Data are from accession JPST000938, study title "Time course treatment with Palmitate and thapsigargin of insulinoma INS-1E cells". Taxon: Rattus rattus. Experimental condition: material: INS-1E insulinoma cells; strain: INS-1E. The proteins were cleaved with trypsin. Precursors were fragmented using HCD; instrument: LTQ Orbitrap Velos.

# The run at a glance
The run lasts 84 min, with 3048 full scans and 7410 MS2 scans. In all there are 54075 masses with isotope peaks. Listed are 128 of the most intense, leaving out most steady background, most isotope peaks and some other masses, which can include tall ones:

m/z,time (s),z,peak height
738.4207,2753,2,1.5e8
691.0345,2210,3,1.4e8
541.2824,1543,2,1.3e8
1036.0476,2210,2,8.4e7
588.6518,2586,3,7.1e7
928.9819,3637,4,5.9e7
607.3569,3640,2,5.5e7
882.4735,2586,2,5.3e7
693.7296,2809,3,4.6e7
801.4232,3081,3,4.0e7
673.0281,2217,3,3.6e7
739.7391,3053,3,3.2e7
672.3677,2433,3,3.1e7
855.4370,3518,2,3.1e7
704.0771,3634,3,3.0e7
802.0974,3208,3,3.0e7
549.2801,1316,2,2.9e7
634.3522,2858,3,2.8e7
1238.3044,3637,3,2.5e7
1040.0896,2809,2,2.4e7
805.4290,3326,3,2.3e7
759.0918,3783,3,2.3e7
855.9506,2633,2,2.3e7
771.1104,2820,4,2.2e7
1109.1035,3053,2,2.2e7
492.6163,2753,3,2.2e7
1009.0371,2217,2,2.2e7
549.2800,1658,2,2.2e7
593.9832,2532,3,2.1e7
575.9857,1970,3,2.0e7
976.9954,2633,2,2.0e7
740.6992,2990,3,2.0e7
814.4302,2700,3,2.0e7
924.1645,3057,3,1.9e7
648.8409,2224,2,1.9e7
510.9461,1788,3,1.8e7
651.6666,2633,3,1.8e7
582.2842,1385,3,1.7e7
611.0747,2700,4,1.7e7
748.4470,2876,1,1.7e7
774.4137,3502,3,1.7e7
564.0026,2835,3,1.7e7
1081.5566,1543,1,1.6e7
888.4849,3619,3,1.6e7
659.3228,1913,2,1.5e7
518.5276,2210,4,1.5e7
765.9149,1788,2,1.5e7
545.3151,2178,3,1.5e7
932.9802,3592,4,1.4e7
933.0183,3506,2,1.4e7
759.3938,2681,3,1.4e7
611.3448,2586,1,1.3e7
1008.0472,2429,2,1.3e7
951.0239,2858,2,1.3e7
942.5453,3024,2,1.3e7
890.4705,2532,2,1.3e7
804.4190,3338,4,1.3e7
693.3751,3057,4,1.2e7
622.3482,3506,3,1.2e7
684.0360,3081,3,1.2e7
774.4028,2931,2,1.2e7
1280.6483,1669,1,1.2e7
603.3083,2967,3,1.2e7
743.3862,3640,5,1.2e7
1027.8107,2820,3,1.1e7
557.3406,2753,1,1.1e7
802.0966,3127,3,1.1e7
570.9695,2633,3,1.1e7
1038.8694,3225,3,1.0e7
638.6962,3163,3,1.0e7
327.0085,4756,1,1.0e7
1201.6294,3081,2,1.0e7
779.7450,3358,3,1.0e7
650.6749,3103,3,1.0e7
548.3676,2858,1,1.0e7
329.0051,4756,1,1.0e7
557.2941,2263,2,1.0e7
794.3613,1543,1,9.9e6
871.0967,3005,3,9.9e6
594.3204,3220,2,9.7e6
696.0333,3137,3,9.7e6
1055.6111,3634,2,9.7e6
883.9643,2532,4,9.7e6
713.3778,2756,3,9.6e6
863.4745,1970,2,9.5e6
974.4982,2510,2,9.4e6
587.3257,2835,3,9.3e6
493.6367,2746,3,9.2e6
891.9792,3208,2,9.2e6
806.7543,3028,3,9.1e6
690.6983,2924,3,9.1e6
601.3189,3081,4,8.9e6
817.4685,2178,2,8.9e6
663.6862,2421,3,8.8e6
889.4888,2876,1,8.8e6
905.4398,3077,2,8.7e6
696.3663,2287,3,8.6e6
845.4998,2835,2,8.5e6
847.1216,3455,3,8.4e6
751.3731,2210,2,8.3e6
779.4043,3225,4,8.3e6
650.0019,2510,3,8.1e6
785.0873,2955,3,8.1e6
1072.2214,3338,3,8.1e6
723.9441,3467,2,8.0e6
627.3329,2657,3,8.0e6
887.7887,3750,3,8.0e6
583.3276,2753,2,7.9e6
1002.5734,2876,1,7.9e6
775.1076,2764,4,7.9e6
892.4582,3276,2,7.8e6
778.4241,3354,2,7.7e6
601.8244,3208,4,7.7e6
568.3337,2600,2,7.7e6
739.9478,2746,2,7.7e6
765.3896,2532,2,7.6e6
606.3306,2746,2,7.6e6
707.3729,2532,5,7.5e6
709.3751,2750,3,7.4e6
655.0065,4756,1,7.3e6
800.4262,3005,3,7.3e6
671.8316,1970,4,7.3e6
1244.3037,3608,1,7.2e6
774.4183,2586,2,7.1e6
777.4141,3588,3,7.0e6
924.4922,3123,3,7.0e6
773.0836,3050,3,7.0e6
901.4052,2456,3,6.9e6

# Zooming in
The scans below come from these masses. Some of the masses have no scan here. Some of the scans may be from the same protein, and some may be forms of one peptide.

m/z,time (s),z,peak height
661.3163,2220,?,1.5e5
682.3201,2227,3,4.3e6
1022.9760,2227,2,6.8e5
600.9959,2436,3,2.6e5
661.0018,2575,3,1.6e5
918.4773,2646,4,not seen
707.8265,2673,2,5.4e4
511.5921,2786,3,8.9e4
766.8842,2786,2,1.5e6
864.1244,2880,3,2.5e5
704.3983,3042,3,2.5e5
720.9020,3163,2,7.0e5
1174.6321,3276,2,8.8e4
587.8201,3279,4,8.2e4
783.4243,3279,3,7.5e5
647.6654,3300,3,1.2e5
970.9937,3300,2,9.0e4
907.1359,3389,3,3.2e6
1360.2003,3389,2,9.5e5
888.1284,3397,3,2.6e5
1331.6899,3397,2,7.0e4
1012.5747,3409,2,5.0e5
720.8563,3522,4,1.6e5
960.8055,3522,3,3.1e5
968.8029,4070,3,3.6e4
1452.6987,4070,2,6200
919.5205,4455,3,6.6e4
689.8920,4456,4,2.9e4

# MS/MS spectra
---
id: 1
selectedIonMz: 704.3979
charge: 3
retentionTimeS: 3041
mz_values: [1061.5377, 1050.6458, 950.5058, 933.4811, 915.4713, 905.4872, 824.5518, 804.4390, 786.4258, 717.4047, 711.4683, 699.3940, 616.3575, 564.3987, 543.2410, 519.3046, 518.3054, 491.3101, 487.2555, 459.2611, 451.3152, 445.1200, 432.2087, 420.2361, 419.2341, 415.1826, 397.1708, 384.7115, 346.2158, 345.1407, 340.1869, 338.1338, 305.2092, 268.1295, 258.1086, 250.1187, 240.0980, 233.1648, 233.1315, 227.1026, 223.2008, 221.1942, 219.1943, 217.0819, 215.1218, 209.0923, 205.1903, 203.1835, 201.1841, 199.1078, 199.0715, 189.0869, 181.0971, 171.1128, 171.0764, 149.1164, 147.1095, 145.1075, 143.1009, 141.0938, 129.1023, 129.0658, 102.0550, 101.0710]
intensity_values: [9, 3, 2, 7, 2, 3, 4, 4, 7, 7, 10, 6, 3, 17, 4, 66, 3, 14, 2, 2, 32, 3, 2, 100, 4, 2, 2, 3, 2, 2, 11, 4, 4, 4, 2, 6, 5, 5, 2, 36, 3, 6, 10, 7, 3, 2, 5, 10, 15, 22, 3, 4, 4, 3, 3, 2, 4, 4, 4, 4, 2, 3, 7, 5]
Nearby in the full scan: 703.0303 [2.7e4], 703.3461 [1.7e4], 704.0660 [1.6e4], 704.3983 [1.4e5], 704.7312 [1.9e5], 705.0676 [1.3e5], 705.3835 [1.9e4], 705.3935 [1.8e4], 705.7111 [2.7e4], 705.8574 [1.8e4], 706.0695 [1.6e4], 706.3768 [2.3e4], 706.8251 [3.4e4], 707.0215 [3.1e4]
Interpretation: [+304.2054]-DVPTSEQPELFLK[+304.2054]
Estimated confidence: confident
Labelled peaks: b1 420.24; b2 519.30; int PE 227.10; y1 451.32; int PT 199.11; y2 564.40; a2 491.31; int PEL 340.19; y3 711.47; b7 1061.54; b6 933.48; b4 717.40; E immonium 102.06; int SE 217.08; b5-H2O 786.43; b4-H2O 699.39; Q immonium 101.07; int EQ-H2O 240.10; b5 804.44; int PT-H2O 181.10; y4 824.55; int PTSEQ 543.24; cleaved tag 305.21; int TS 189.09; int PT-CO 171.11; b3 616.36; int SE-H2O 199.07; y6 1050.65; a6 905.49; int TS-H2O 171.08; b6-H2O 915.47; int PELF 487.26; int PE-H2O 209.09; int PTSE 415.18; int EQ 258.11; int SEQ 345.14

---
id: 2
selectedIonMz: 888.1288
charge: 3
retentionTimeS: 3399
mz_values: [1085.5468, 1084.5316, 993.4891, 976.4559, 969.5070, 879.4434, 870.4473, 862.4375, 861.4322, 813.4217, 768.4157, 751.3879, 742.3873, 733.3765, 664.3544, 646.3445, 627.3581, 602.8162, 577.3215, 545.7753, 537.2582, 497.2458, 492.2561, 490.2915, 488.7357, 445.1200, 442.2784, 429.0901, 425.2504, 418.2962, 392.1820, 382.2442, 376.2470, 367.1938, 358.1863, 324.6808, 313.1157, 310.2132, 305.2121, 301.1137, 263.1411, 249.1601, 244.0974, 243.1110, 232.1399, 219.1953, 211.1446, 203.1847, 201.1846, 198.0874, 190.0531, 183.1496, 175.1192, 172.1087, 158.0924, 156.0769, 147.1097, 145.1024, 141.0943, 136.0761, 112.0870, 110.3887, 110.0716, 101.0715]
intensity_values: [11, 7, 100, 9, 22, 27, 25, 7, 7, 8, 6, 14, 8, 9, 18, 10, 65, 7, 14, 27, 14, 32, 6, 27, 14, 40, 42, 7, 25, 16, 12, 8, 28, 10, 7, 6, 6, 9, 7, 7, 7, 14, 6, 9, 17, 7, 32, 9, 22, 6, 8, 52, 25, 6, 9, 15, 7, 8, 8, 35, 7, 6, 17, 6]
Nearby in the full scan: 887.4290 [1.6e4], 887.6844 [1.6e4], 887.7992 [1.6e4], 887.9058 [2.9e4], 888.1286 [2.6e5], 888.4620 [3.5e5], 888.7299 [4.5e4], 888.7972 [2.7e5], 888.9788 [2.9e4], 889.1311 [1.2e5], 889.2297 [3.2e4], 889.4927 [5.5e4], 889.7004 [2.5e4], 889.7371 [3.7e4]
Interpretation: [+304.2054]-ANSSSQNPLVYLDVGADGQPLGR
Estimated confidence: confident
Labelled peaks: b7 993.49; y6 627.36; int PL-CO 183.15; y4 442.28; Y immonium 136.08; int PL 211.14; b1 376.25; b6 879.44; b2 490.29; y9 870.45; y1 175.12; y4-NH3 425.25; y10 969.51; b4 664.35; y2 232.14; b5 751.39; b3 577.32; int YLD 392.18; b4-H2O 646.34; b5-H2O 733.38; int PLV 310.21; int QN 243.11; b7-NH3 976.46; y1-NH3 158.09; y7 742.39; y8 813.42; cleaved tag 305.21; int VY 263.14; int DGQ 301.11; R-NH3 immonium 112.09; y11 1084.53; b6-H2O 861.43; Q immonium 101.07

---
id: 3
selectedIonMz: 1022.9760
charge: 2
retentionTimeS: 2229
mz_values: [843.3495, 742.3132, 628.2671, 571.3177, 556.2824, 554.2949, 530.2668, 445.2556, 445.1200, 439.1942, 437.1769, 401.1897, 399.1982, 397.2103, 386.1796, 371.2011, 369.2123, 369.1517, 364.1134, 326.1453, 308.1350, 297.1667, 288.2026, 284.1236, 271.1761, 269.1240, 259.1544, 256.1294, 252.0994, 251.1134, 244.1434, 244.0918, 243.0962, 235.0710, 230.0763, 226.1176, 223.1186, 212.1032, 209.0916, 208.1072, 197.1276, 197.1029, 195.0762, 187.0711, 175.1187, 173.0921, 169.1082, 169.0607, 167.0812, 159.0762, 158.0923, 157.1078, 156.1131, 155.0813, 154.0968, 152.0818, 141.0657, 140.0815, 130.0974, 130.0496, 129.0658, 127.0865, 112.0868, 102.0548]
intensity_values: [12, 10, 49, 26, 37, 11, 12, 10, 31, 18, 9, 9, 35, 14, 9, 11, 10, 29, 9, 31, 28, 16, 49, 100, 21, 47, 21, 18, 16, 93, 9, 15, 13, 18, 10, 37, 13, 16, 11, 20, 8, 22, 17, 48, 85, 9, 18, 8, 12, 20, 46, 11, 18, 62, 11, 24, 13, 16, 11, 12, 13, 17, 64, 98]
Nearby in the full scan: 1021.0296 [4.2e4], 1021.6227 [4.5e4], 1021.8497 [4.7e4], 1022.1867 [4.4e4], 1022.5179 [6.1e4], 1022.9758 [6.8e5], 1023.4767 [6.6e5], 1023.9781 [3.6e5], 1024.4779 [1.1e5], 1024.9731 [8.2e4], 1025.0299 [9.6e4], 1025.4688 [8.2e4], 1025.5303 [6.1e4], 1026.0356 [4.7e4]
Interpretation: [+42.0106]-AERGGDGGEGERFNPGELR
Estimated confidence: probable
Labelled peaks: int PGE 284.12; E immonium 102.05; y1 175.12; R-NH3 immonium 112.09; b6 628.27; y2 288.20; int NPG 269.12; y1-NH3 158.09; b3 399.20; y5 571.32; y2-NH3 271.18; b4-NH3 439.19; int GGE 244.09; int PGEL 397.21; b2 243.10; y5-NH3 554.29; y1-H2O 157.11; a3 371.20; int GGD 230.08; b8 742.31; int RGGD 386.18

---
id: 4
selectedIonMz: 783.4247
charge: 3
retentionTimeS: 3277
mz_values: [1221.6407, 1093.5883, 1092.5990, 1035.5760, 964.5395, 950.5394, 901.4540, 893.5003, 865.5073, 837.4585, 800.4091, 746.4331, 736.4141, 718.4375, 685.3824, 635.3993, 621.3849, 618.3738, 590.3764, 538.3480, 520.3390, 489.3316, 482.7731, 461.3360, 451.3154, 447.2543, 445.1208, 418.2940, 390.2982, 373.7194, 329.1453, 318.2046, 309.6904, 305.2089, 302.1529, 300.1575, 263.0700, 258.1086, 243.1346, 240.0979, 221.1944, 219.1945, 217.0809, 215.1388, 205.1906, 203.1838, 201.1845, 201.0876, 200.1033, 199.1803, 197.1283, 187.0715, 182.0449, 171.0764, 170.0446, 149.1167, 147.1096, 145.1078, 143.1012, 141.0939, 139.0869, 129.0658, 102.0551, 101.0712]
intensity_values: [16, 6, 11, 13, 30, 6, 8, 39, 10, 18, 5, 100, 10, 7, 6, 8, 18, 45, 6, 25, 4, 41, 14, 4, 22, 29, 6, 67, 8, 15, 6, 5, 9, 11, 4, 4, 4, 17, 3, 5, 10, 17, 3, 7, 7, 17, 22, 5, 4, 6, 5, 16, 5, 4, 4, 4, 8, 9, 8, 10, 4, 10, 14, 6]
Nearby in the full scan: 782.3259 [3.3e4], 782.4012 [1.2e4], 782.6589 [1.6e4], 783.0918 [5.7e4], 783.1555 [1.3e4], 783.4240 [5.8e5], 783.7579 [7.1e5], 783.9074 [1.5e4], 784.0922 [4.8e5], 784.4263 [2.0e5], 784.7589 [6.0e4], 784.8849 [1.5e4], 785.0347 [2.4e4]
Interpretation: [+304.2054]-LAEQFAAGEIITDM[+15.9949]SK[+304.2054]
Estimated confidence: confident
Labelled peaks: b4 746.43; b1 418.29; b3 618.37; b2 489.33; b5 893.50; b6 964.54; y2 538.35; y1 451.32; y3-CH4SO 621.38; y5-CH4SO 837.46; int EQ 258.11; int GE 187.07; b9 1221.64; E immonium 102.06; b7 1035.58; b8 1092.60; cleaved tag 305.21; y4-CH4SO 736.41; int AG 129.07; a5 865.51; a1 390.30; y5 901.45; a4 718.44; int IT 215.14; b8+i 1093.59; int AEQ 329.15; a3 590.38; Q immonium 101.07; y6-CH4SO 950.54; y3 685.38; y4 800.41; int EQ-H2O 240.10; int IT-H2O 197.13; int AE 201.09; a2 461.34; y2-H2O 520.34; int AAG 200.10; int DM[+15.9949] 263.07; int GEI 300.16; int TD 217.08; int EI 243.13

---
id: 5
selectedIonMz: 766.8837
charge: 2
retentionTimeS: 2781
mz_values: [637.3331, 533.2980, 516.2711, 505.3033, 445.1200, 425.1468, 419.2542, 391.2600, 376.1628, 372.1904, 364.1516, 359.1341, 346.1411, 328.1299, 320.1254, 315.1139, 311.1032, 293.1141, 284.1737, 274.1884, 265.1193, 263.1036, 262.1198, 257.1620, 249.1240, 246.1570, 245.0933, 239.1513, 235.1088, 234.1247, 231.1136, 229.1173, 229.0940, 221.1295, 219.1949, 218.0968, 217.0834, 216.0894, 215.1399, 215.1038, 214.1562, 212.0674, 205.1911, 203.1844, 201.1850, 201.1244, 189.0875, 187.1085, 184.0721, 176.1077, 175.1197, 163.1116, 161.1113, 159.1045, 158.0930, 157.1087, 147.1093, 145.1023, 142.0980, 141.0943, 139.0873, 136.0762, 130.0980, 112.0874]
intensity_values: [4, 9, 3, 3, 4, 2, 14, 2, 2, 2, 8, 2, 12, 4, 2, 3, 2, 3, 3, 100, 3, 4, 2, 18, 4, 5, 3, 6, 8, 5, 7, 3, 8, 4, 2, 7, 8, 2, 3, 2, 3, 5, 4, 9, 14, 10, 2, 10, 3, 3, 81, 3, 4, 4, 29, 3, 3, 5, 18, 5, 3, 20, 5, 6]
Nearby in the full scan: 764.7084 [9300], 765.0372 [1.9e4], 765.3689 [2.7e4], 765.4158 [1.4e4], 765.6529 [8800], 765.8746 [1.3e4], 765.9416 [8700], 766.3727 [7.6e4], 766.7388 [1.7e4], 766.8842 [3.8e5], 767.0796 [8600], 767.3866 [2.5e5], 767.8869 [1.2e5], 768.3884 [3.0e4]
Interpretation: [+304.2054]-NNFTDFTDVR
Estimated confidence: confident
Labelled peaks: y2 274.19; y1 175.12; y1-NH3 158.09; y2-NH3 257.16; b1 419.25; int FTD-H2O 346.14; int DV-CO 187.11; b2 533.30; int DF-CO 235.11; int FTD 364.15; int TD 217.08; int FT-H2O 231.11; R-NH3 immonium 112.09; int NF-CO 234.12; int FT 249.12; y5 637.33; int FT-CO 221.13; int DF 263.10; y1-H2O 157.11; a2 505.30; b2-NH3 516.27; int TD-CO 189.09; int NF 262.12; int DV 215.10; a1 391.26; y3-NH3 372.19

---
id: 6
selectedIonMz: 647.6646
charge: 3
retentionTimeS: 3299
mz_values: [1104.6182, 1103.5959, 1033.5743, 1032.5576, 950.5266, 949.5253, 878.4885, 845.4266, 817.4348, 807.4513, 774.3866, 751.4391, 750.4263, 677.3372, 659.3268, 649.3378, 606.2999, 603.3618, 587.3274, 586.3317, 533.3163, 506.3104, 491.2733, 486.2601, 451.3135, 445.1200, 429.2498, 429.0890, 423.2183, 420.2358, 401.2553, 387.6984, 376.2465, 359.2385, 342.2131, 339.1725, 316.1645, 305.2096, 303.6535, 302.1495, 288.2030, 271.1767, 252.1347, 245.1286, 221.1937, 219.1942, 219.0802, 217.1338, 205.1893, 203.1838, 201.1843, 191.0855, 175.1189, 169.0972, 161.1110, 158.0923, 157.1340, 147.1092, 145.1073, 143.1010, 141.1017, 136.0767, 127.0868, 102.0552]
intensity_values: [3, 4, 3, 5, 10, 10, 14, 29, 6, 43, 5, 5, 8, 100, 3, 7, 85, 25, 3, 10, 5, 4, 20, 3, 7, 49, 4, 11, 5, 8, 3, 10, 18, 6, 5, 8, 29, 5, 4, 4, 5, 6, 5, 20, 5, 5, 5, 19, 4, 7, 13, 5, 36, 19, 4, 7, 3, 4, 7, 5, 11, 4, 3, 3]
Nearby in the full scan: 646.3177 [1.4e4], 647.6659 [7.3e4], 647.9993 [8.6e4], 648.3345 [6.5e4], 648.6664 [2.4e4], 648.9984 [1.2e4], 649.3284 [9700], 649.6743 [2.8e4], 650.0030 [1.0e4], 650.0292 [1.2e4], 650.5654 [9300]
Interpretation: [+304.2054]-ADDAPAM[+15.9949]AAGFPFALR
Estimated confidence: confident
Labelled peaks: b4 677.34; b3 606.30; y7 807.45; y1 175.12; int PFA 316.16; b6 845.43; y5 603.36; int FP 245.13; b2 491.27; int AP 169.10; int FP-CO 217.13; b1 376.25; y8 878.49; int AP-CO 141.10; y9+i 950.53; y5-NH3 586.33; y9 949.53; y6 750.43; y1-NH3 158.09; a4 649.34; y3 359.24; y2-NH3 271.18; a6 817.43; y3-NH3 342.21; int AM[+15.9949]-CO 191.09; int AM[+15.9949] 219.08; y2 288.20; b5 774.39; y10-CH4SO 1032.56; y6+i 751.44; cleaved tag 305.21; y4 506.31; int PFAL 429.25; int GFP 302.15; y11-CH4SO 1103.60; y5-NH3+i 587.33; b4-H2O 659.33; y10-CH4SO+i 1033.57

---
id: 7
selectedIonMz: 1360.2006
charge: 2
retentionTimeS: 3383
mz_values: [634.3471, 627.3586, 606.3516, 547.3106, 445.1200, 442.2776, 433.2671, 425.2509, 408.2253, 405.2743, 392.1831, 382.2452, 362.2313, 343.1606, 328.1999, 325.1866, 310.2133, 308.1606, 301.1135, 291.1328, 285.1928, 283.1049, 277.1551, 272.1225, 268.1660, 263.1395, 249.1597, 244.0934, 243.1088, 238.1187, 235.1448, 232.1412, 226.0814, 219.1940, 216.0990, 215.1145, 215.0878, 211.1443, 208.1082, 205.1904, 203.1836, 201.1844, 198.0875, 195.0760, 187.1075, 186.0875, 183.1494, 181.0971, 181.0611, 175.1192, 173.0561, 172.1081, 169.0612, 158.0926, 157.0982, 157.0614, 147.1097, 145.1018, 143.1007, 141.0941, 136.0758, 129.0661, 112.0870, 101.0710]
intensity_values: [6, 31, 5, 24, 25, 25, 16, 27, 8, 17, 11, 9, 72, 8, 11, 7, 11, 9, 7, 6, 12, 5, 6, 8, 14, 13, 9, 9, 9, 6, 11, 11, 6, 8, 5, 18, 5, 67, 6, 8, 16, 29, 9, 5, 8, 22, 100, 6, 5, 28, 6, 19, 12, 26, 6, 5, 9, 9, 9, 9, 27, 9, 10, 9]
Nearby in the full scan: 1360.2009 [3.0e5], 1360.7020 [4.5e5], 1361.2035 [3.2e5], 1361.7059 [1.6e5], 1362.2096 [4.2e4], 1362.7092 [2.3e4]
Compared with scan 2, this peptide measures about 57.02 Da heavier. Recurring here: that scan's y1, y2, y4 and y6. Moved by the same mass: scan 2's b1 to 433.27 (b2 here), b2 to 547.31 (b3 here), b3 to 634.35 (b4 here).
Interpretation: [+304.2054]-GANSSSQNPLVYLDVGADGQPLGR
Estimated confidence: probable
Labelled peaks: b1 362.23; y6 627.36; y1 175.12; y4-NH3 425.25; Y immonium 136.08; y1-NH3 158.09; y4 442.28; b3 547.31; y2-NH3 215.11; a2 405.27; b2 433.27; int PLG 268.17; int YLD 392.18; int PLV 310.21; y3-NH3 328.20; y2 232.14; R-NH3 immonium 112.09; Q immonium 101.07; int GAD 244.09; int DVG 272.12; int DVGA 343.16; int DGQ 301.11; int NPL 325.19; b4 634.35; a4 606.35

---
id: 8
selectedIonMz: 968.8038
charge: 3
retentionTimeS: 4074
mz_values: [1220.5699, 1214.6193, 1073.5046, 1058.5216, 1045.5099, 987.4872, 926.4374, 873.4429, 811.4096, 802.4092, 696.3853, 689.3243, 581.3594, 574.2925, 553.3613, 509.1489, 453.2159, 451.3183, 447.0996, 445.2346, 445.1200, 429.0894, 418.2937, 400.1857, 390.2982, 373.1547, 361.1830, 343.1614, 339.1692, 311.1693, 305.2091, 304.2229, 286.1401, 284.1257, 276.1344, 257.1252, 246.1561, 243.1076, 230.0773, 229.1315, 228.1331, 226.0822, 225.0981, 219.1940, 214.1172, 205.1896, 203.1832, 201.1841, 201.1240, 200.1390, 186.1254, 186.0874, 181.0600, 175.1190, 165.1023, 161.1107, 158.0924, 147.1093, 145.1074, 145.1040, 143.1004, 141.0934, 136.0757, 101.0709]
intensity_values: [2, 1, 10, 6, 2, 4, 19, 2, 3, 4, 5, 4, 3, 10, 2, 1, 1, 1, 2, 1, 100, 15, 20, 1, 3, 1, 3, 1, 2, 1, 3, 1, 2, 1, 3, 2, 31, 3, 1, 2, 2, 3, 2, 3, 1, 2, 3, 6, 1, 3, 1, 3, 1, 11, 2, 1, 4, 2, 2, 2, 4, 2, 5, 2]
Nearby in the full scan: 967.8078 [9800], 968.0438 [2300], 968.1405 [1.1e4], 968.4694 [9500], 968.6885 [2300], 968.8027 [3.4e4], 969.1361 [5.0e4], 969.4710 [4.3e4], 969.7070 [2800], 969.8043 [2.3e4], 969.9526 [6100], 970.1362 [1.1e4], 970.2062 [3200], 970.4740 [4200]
Interpretation: [+304.2054]-IYDDDFFQNLDGVANALDNVDAR
Estimated confidence: confident
Labelled peaks: y2 246.16; b1 418.29; b5 926.44; y1 175.12; y5 574.29; b6 1073.50; y10 1058.52; b3 696.39; Y immonium 136.08; y6 689.32; y9 987.49; y1-NH3 158.09; y7 802.41; int AN 186.09; cleaved tag 305.21; b4 811.41; int FQ 276.13; a1 390.30; int NL-CO 200.14; b2 581.36; int QN 243.11; y3 361.18; a6 1045.51; y8 873.44; int ANA 257.13; a2 553.36; b7 1220.57; Q immonium 101.07; int NL 228.13; int LDG 286.14; y2-NH3 229.13; int DN 230.08; int YDDD 509.15; y12 1214.62; int NLDG 400.19; int NLD 343.16; int NV 214.12; int NV-CO 186.13

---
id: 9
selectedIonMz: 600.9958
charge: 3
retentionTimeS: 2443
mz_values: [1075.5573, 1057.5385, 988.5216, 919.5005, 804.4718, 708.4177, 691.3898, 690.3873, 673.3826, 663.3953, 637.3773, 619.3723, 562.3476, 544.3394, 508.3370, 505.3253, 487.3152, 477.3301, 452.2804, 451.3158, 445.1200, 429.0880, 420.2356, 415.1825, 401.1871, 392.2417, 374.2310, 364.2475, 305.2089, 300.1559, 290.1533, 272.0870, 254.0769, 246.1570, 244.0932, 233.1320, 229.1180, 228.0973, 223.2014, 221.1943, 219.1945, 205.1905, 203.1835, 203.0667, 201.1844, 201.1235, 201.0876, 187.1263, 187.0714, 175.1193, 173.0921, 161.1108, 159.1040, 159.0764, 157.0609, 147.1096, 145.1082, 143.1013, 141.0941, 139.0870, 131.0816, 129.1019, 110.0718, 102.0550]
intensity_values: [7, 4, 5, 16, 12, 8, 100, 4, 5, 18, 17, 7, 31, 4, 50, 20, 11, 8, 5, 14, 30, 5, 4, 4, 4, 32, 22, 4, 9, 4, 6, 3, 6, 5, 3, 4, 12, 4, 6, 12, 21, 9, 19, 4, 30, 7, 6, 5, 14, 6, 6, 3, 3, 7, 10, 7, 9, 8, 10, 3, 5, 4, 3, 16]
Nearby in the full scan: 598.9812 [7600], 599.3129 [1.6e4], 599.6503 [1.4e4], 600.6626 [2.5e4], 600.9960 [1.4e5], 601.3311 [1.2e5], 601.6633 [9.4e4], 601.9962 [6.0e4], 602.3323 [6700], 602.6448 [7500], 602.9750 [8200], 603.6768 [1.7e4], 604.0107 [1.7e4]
Interpretation: [+304.2054]-SLGELDSSAEGK[+304.2054]
Estimated confidence: confident
Labelled peaks: b4 691.39; y2 508.34; b1 392.24; b3 562.35; b2 505.33; a4 663.40; y3 637.38; b6 919.50; E immonium 102.06; int GE 187.07; y1 451.32; int LD 229.12; b5 804.47; b2-H2O 487.32; cleaved tag 305.21; y4 708.42; a2 477.33; y3-H2O 619.37; b8-H2O 1075.56; int SA 159.08; int LD-CO 201.12; int AE-CO 173.09; int AE 201.09; y2-NH3(2+) 246.16; int SA-CO 131.08; b4-H2O 673.38; b7-H2O 988.52; int DS 203.07; int GELD 415.18; int LGE 300.16; b3-H2O 544.34; a1 364.25

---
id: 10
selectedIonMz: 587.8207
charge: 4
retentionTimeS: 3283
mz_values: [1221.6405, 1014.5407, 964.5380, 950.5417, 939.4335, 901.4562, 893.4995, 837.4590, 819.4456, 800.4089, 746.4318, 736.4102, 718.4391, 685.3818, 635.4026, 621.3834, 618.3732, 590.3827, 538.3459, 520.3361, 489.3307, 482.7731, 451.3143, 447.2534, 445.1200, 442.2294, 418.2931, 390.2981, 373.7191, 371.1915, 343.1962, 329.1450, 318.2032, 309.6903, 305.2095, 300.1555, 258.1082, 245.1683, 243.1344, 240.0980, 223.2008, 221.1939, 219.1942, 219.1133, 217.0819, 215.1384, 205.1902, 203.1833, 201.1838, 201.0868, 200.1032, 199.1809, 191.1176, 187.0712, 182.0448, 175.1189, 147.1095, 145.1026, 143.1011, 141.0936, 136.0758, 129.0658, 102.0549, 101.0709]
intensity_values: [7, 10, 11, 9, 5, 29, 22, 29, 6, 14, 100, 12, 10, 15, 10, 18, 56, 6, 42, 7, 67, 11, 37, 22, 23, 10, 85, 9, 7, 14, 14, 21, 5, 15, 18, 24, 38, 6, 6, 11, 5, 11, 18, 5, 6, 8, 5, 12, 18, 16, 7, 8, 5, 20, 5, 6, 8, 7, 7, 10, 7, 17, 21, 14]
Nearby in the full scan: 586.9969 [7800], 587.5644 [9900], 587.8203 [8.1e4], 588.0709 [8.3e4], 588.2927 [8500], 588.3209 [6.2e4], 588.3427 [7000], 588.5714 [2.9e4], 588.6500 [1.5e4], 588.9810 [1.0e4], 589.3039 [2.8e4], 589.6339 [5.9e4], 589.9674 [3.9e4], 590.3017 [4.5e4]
The same neutral mass as scan 4, in a different charge state and at about the same time. Shared peaks include scan 4's b5, b6, b9, y1, y2, y3, y4 and y5.
Interpretation: [+304.2054]-LAEQFAAGEIITDM[+15.9949]SK[+304.2054]
Estimated confidence: confident
Labelled peaks: b4 746.43; b1 418.29; b2 489.33; b3 618.37; y2 538.35; int EQ 258.11; y1 451.31; y5 901.46; y5-CH4SO 837.46; int GEI 300.16; b5 893.50; int AEQ 329.15; E immonium 102.05; int GE 187.07; cleaved tag 305.21; y3-CH4SO 621.38; int AG 129.07; int AE 201.09; y3 685.38; y3(2+) 343.20; int AGEI 371.19; y4 800.41; Q immonium 101.07; y4-CH4SO 736.41; b6 964.54; int EQ-H2O 240.10; y5-H2O(2+) 442.23; a4 718.44; y6 1014.54; y6-CH4SO 950.54; a1 390.30; int IT 215.14; y2-H2O 520.34; b9 1221.64; int AAG 200.10; a3 590.38; int EI 243.13; int TD 217.08; int FA 219.11; int FA-CO 191.12

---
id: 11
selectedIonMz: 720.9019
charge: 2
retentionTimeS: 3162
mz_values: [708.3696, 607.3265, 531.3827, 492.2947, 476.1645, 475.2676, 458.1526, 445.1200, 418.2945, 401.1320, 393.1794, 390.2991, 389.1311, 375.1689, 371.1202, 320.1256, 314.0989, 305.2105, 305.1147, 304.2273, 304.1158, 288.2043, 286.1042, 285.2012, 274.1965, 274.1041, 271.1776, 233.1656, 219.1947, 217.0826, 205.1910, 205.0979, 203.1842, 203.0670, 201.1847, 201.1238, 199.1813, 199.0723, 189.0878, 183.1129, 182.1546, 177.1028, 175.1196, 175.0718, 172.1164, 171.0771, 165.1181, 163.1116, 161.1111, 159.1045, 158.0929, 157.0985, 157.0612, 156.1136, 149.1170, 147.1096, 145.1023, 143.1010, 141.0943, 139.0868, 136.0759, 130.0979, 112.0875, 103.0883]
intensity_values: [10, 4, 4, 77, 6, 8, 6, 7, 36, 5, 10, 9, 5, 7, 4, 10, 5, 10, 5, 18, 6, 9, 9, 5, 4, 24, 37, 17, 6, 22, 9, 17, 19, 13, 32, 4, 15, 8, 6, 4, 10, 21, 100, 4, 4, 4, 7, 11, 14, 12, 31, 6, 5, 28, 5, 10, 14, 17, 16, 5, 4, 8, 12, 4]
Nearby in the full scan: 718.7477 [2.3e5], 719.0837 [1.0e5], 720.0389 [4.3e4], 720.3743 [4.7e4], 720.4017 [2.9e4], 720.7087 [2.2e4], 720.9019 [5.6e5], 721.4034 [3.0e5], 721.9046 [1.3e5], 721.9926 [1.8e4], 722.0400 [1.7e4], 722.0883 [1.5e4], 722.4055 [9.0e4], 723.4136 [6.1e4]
Interpretation: [+304.2054]-LISDTDGFIR
Estimated confidence: confident
Labelled peaks: y1 175.12; y4 492.29; y2-NH3 271.18; b1 418.29; y1-NH3 158.09; int TDG 274.10; R-NH3 immonium 112.09; cleaved tag 305.21; y6 708.37; int DGF 320.13; a1 390.30; int SDT-H2O 286.10; y2 288.20; y4-NH3 475.27; int SDT 304.12; int DTDG 389.13; b2 531.38; y5 607.33

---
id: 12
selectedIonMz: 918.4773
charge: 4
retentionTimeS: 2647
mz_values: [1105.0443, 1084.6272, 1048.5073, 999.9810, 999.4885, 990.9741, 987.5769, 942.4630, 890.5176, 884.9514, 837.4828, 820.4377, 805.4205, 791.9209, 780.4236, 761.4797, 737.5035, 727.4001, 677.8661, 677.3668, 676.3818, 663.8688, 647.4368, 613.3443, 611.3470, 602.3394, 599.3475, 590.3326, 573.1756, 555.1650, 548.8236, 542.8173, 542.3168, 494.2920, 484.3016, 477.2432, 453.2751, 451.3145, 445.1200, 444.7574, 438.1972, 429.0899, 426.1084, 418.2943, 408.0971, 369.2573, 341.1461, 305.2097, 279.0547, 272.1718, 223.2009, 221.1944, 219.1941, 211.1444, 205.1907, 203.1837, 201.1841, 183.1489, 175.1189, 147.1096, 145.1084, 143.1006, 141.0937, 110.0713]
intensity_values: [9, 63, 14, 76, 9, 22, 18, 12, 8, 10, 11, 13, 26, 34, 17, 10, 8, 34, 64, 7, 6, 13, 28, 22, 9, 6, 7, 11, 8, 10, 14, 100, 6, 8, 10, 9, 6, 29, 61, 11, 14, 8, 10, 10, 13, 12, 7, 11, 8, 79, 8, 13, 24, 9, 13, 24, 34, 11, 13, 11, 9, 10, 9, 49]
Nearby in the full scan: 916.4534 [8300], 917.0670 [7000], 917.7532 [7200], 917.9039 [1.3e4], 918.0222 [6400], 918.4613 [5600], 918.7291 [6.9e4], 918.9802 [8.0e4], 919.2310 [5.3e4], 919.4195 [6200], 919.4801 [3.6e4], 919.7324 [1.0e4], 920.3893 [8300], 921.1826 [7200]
Interpretation: no confident match

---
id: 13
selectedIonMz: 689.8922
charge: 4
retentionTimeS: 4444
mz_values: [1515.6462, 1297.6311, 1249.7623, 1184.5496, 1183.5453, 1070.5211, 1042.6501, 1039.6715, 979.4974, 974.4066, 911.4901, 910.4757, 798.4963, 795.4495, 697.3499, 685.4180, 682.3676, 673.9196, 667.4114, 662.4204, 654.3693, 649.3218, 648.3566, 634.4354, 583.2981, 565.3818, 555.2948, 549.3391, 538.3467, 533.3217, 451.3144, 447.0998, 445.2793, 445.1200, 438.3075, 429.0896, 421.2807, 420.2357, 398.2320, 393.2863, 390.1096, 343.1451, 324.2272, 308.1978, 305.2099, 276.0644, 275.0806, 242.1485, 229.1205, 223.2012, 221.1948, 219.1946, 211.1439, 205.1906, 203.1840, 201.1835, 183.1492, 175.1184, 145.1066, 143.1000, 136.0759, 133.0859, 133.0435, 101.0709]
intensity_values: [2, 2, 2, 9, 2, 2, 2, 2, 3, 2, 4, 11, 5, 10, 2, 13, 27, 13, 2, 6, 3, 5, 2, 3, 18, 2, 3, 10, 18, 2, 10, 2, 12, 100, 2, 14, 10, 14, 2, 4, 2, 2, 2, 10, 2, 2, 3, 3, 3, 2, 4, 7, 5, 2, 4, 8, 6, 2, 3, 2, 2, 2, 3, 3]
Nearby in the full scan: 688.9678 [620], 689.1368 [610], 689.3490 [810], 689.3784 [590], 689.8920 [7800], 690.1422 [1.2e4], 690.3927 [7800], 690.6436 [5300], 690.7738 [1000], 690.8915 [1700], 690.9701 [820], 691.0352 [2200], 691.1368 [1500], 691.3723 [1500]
Interpretation: [+304.2054]-DYVLDC[+57.0215]NILPPLLQLFSK[+304.2054]
Estimated confidence: confident
Labelled peaks: b3 682.37; y2 538.35; b2 583.30; b1 420.24; y9(2+) 673.92; y3 685.42; b5 910.48; int LPP 308.20; b4 795.45; y1 451.31; int ILPP 421.28; int PPLLQ 549.34; b7 1184.55; int PPLLQL 662.42; y4 798.50; b5+i 911.49; Q immonium 101.07; C(cam) immonium 133.04; a3 654.37; Y immonium 136.08; int ILP 324.23; b8 1297.63; y8 1249.76; cleaved tag 305.21; y3-H2O 667.41; int DC[+57.0215]N 390.11

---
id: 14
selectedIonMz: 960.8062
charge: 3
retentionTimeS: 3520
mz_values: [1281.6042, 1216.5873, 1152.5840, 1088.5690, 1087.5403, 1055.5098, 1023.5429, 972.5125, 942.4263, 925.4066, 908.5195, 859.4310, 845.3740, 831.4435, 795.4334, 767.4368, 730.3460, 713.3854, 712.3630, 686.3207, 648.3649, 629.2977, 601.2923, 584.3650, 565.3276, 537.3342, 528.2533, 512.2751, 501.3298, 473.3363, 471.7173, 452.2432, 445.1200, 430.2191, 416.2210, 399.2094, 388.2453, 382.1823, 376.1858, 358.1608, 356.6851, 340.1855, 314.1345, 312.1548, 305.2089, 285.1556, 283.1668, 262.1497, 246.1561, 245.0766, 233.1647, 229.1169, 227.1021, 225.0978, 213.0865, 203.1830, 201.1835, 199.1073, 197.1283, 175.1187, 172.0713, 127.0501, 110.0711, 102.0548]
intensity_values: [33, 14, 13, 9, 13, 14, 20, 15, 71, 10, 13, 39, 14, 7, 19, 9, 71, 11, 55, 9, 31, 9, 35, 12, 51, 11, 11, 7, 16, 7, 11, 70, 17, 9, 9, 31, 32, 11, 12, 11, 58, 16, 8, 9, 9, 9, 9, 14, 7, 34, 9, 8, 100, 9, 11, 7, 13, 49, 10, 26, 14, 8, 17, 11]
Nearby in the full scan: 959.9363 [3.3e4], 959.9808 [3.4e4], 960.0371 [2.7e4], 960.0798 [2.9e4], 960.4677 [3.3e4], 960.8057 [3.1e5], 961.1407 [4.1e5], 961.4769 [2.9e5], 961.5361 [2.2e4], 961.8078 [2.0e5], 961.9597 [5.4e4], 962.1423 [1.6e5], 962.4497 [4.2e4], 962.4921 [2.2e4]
Interpretation: [+304.2054]-M[+15.9949]IM[+15.9949]FLDELGNVPELPDTTEHSR
Estimated confidence: confident
Labelled peaks: int PE 227.10; y6 730.35; y8 942.43; b1 452.24; b3 712.36; b2 565.33; int PE-CO 199.11; b4 859.43; int DE 245.08; y11 1281.60; y3 399.21; b3-CH4SO 648.36; y1 175.12; b6-CH4SO 1023.54; b4-CH4SO 795.43; H immonium 110.07; b2-CH4SO 501.33; int PEL 340.19; b5 972.51; y7 845.37; int GN 172.07; y2 262.15; y9 1055.51; b7 1216.59; b5-CH4SO 908.52; b6 1087.54; b7-CH4SO 1152.58; int FLD 376.19; E immonium 102.05; y8(2+) 471.72; y4 528.25; a2 537.33; y3-NH3 382.18; int LDE 358.16; int PD 213.09; y8-NH3 925.41; int VP 197.13; int HS 225.10; y5 629.30; cleaved tag 305.21; int LGN 285.16; int LD 229.12; int PDT 314.13; a4 831.44

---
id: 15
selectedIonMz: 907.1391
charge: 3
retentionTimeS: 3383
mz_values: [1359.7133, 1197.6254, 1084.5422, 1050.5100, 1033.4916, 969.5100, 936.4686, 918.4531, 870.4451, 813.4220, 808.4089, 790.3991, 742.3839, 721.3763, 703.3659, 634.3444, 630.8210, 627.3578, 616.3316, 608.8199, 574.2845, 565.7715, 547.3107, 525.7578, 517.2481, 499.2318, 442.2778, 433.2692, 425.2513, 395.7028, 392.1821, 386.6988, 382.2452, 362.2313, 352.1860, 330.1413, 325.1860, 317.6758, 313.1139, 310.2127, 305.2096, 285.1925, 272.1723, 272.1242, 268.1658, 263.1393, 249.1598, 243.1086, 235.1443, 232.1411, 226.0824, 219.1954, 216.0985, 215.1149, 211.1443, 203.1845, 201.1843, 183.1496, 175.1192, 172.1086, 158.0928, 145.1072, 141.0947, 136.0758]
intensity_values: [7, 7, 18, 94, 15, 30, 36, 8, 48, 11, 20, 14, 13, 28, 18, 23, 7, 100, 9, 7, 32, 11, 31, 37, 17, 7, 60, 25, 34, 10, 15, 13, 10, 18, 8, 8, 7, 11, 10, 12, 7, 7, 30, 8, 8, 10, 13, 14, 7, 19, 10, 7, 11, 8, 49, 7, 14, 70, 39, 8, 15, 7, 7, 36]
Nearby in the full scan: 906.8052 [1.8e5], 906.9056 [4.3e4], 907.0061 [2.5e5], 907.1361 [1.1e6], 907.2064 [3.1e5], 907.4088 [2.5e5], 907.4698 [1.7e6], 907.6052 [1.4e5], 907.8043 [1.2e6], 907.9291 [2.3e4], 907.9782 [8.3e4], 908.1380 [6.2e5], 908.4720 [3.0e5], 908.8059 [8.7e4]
Same neutral mass as scan 7, in a different charge state and at about the same time. Recurring here: that scan's b1, b2, b3, b4, y1, y2, y4 and y6.
Interpretation: [+304.2054]-GANSSSQNPLVYLDVGADGQPLGR
Estimated confidence: confident
Labelled peaks: y6 627.36; b8 1050.51; int PL-CO 183.15; y4 442.28; int PL 211.14; y9 870.45; y1 175.12; Y immonium 136.08; b7 936.47; y4-NH3 425.25; b3 547.31; y10 969.51; b5 721.38; b2 433.27; b4 634.34; b6 808.41; y2 232.14; b5-H2O 703.37; b1 362.23; y11 1084.54; b8-NH3 1033.49; int YLD 392.18; y1-NH3 158.09; b6-H2O 790.40; int QN 243.11; y7 742.38; int PLV 310.21; y8 813.42; int SQ 216.10; int VY 263.14; b4-H2O 616.33; int PLG 268.17; b7-H2O 918.45; int DVG 272.12; y2-NH3 215.11; int SQN 330.14; cleaved tag 305.21; int VY-CO 235.14; y12 1197.63; b11 1359.71; int NPL 325.19

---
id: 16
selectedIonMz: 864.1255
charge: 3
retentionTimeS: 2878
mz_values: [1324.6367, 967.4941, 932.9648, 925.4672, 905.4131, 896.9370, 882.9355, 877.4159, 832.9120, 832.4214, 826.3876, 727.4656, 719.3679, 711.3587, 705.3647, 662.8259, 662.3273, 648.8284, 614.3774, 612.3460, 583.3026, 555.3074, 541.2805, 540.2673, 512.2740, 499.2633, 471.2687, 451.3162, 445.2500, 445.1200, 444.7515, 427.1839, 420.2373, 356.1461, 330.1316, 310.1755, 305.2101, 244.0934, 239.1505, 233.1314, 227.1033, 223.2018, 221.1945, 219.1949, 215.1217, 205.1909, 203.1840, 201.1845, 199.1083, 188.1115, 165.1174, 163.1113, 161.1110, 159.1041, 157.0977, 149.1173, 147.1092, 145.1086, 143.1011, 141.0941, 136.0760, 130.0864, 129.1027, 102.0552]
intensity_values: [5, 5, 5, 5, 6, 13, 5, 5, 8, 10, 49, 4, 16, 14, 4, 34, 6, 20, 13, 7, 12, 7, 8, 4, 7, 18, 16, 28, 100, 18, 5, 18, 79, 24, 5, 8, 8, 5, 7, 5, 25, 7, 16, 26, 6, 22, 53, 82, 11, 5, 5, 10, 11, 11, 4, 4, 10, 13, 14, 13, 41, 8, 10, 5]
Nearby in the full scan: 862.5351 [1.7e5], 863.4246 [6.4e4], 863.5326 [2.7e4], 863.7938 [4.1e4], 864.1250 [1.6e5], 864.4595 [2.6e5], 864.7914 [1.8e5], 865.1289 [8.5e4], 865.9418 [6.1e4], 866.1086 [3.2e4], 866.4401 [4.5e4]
Interpretation: [+304.2054]-DYQDVRNEIPEEALYK[+304.2054]
Estimated confidence: confident
Labelled peaks: b1 420.24; b4 826.39; Y immonium 136.08; b8(2+) 662.83; y1 451.32; int PEE 356.15; int QDVR 499.26; int PEEA 427.18; b9(2+) 719.37; b3 711.36; b12(2+) 896.94; y2 614.38; b2 583.30; b11(2+) 832.42; cleaved tag 305.21; b6(2+) 541.28; b11(2+)+i 832.91; a2 555.31; int EEA 330.13; E immonium 102.06; b8 1324.64; b5 925.47; y3 727.47; int PEEAL 540.27

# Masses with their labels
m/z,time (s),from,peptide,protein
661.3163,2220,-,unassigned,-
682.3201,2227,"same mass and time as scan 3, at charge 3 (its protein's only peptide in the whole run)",[+42.0106]-AERGGDGGEGERFNPGELR,Tcerg1 (rests on one peptide)
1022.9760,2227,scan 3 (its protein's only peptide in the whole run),[+42.0106]-AERGGDGGEGERFNPGELR,Tcerg1 (rests on one peptide)
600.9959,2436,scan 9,[+304.2054]-SLGELDSSAEGK[+304.2054],Mtcl1
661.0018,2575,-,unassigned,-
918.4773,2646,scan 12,unassigned,-
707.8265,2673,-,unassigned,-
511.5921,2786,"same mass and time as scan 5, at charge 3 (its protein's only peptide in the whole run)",[+304.2054]-NNFTDFTDVR,Hint3 (rests on one peptide)
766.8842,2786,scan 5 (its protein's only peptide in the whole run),[+304.2054]-NNFTDFTDVR,Hint3 (rests on one peptide)
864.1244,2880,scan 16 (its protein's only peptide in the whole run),[+304.2054]-DYQDVRNEIPEEALYK[+304.2054],Atp2b1 (rests on one peptide)
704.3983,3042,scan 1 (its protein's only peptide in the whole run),[+304.2054]-DVPTSEQPELFLK[+304.2054],Ppp2r5e (rests on one peptide)
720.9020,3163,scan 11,[+304.2054]-LISDTDGFIR,Mtcl1
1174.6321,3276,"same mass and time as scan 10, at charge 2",[+304.2054]-LAEQFAAGEIITDM[+15.9949]SK[+304.2054],Vrk1
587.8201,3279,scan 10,[+304.2054]-LAEQFAAGEIITDM[+15.9949]SK[+304.2054],Vrk1
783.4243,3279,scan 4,[+304.2054]-LAEQFAAGEIITDM[+15.9949]SK[+304.2054],Vrk1
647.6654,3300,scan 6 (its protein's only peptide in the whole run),[+304.2054]-ADDAPAM[+15.9949]AAGFPFALR,Cebpb (rests on one peptide)
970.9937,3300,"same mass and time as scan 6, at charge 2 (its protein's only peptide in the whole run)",[+304.2054]-ADDAPAM[+15.9949]AAGFPFALR,Cebpb (rests on one peptide)
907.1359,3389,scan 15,[+304.2054]-GANSSSQNPLVYLDVGADGQPLGR,Ppif
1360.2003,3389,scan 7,[+304.2054]-GANSSSQNPLVYLDVGADGQPLGR,Ppif
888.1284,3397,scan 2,[+304.2054]-ANSSSQNPLVYLDVGADGQPLGR,Ppif
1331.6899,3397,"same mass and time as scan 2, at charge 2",[+304.2054]-ANSSSQNPLVYLDVGADGQPLGR,Ppif
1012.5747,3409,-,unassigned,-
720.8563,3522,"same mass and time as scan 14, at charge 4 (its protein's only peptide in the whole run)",[+304.2054]-M[+15.9949]IM[+15.9949]FLDELGNVPELPDTTEHSR,Rasa1 (rests on one peptide)
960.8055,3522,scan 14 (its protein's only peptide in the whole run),[+304.2054]-M[+15.9949]IM[+15.9949]FLDELGNVPELPDTTEHSR,Rasa1 (rests on one peptide)
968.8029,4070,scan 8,[+304.2054]-IYDDDFFQNLDGVANALDNVDAR,Uba1
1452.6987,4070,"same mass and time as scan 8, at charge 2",[+304.2054]-IYDDDFFQNLDGVANALDNVDAR,Uba1
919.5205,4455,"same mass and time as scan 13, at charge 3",[+304.2054]-DYVLDC[+57.0215]NILPPLLQLFSK[+304.2054],Kpna1
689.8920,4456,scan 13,[+304.2054]-DYVLDC[+57.0215]NILPPLLQLFSK[+304.2054],Kpna1

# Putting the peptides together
- Scans 2, 7 and 15: 2 peptides of Peptidyl-prolyl cis-trans isomerase F, mitochondrial (Ppif, P29117, Rattus norvegicus). These scans cover residues 37-60 of its 206 residues.
- Scans 9 and 11: 2 peptides of Microtubule crosslinking factor 1 (Mtcl1, A0A8I6AVZ7, Rattus norvegicus). These scans cover residues 823-832 and 1225-1236 of its 1983 residues.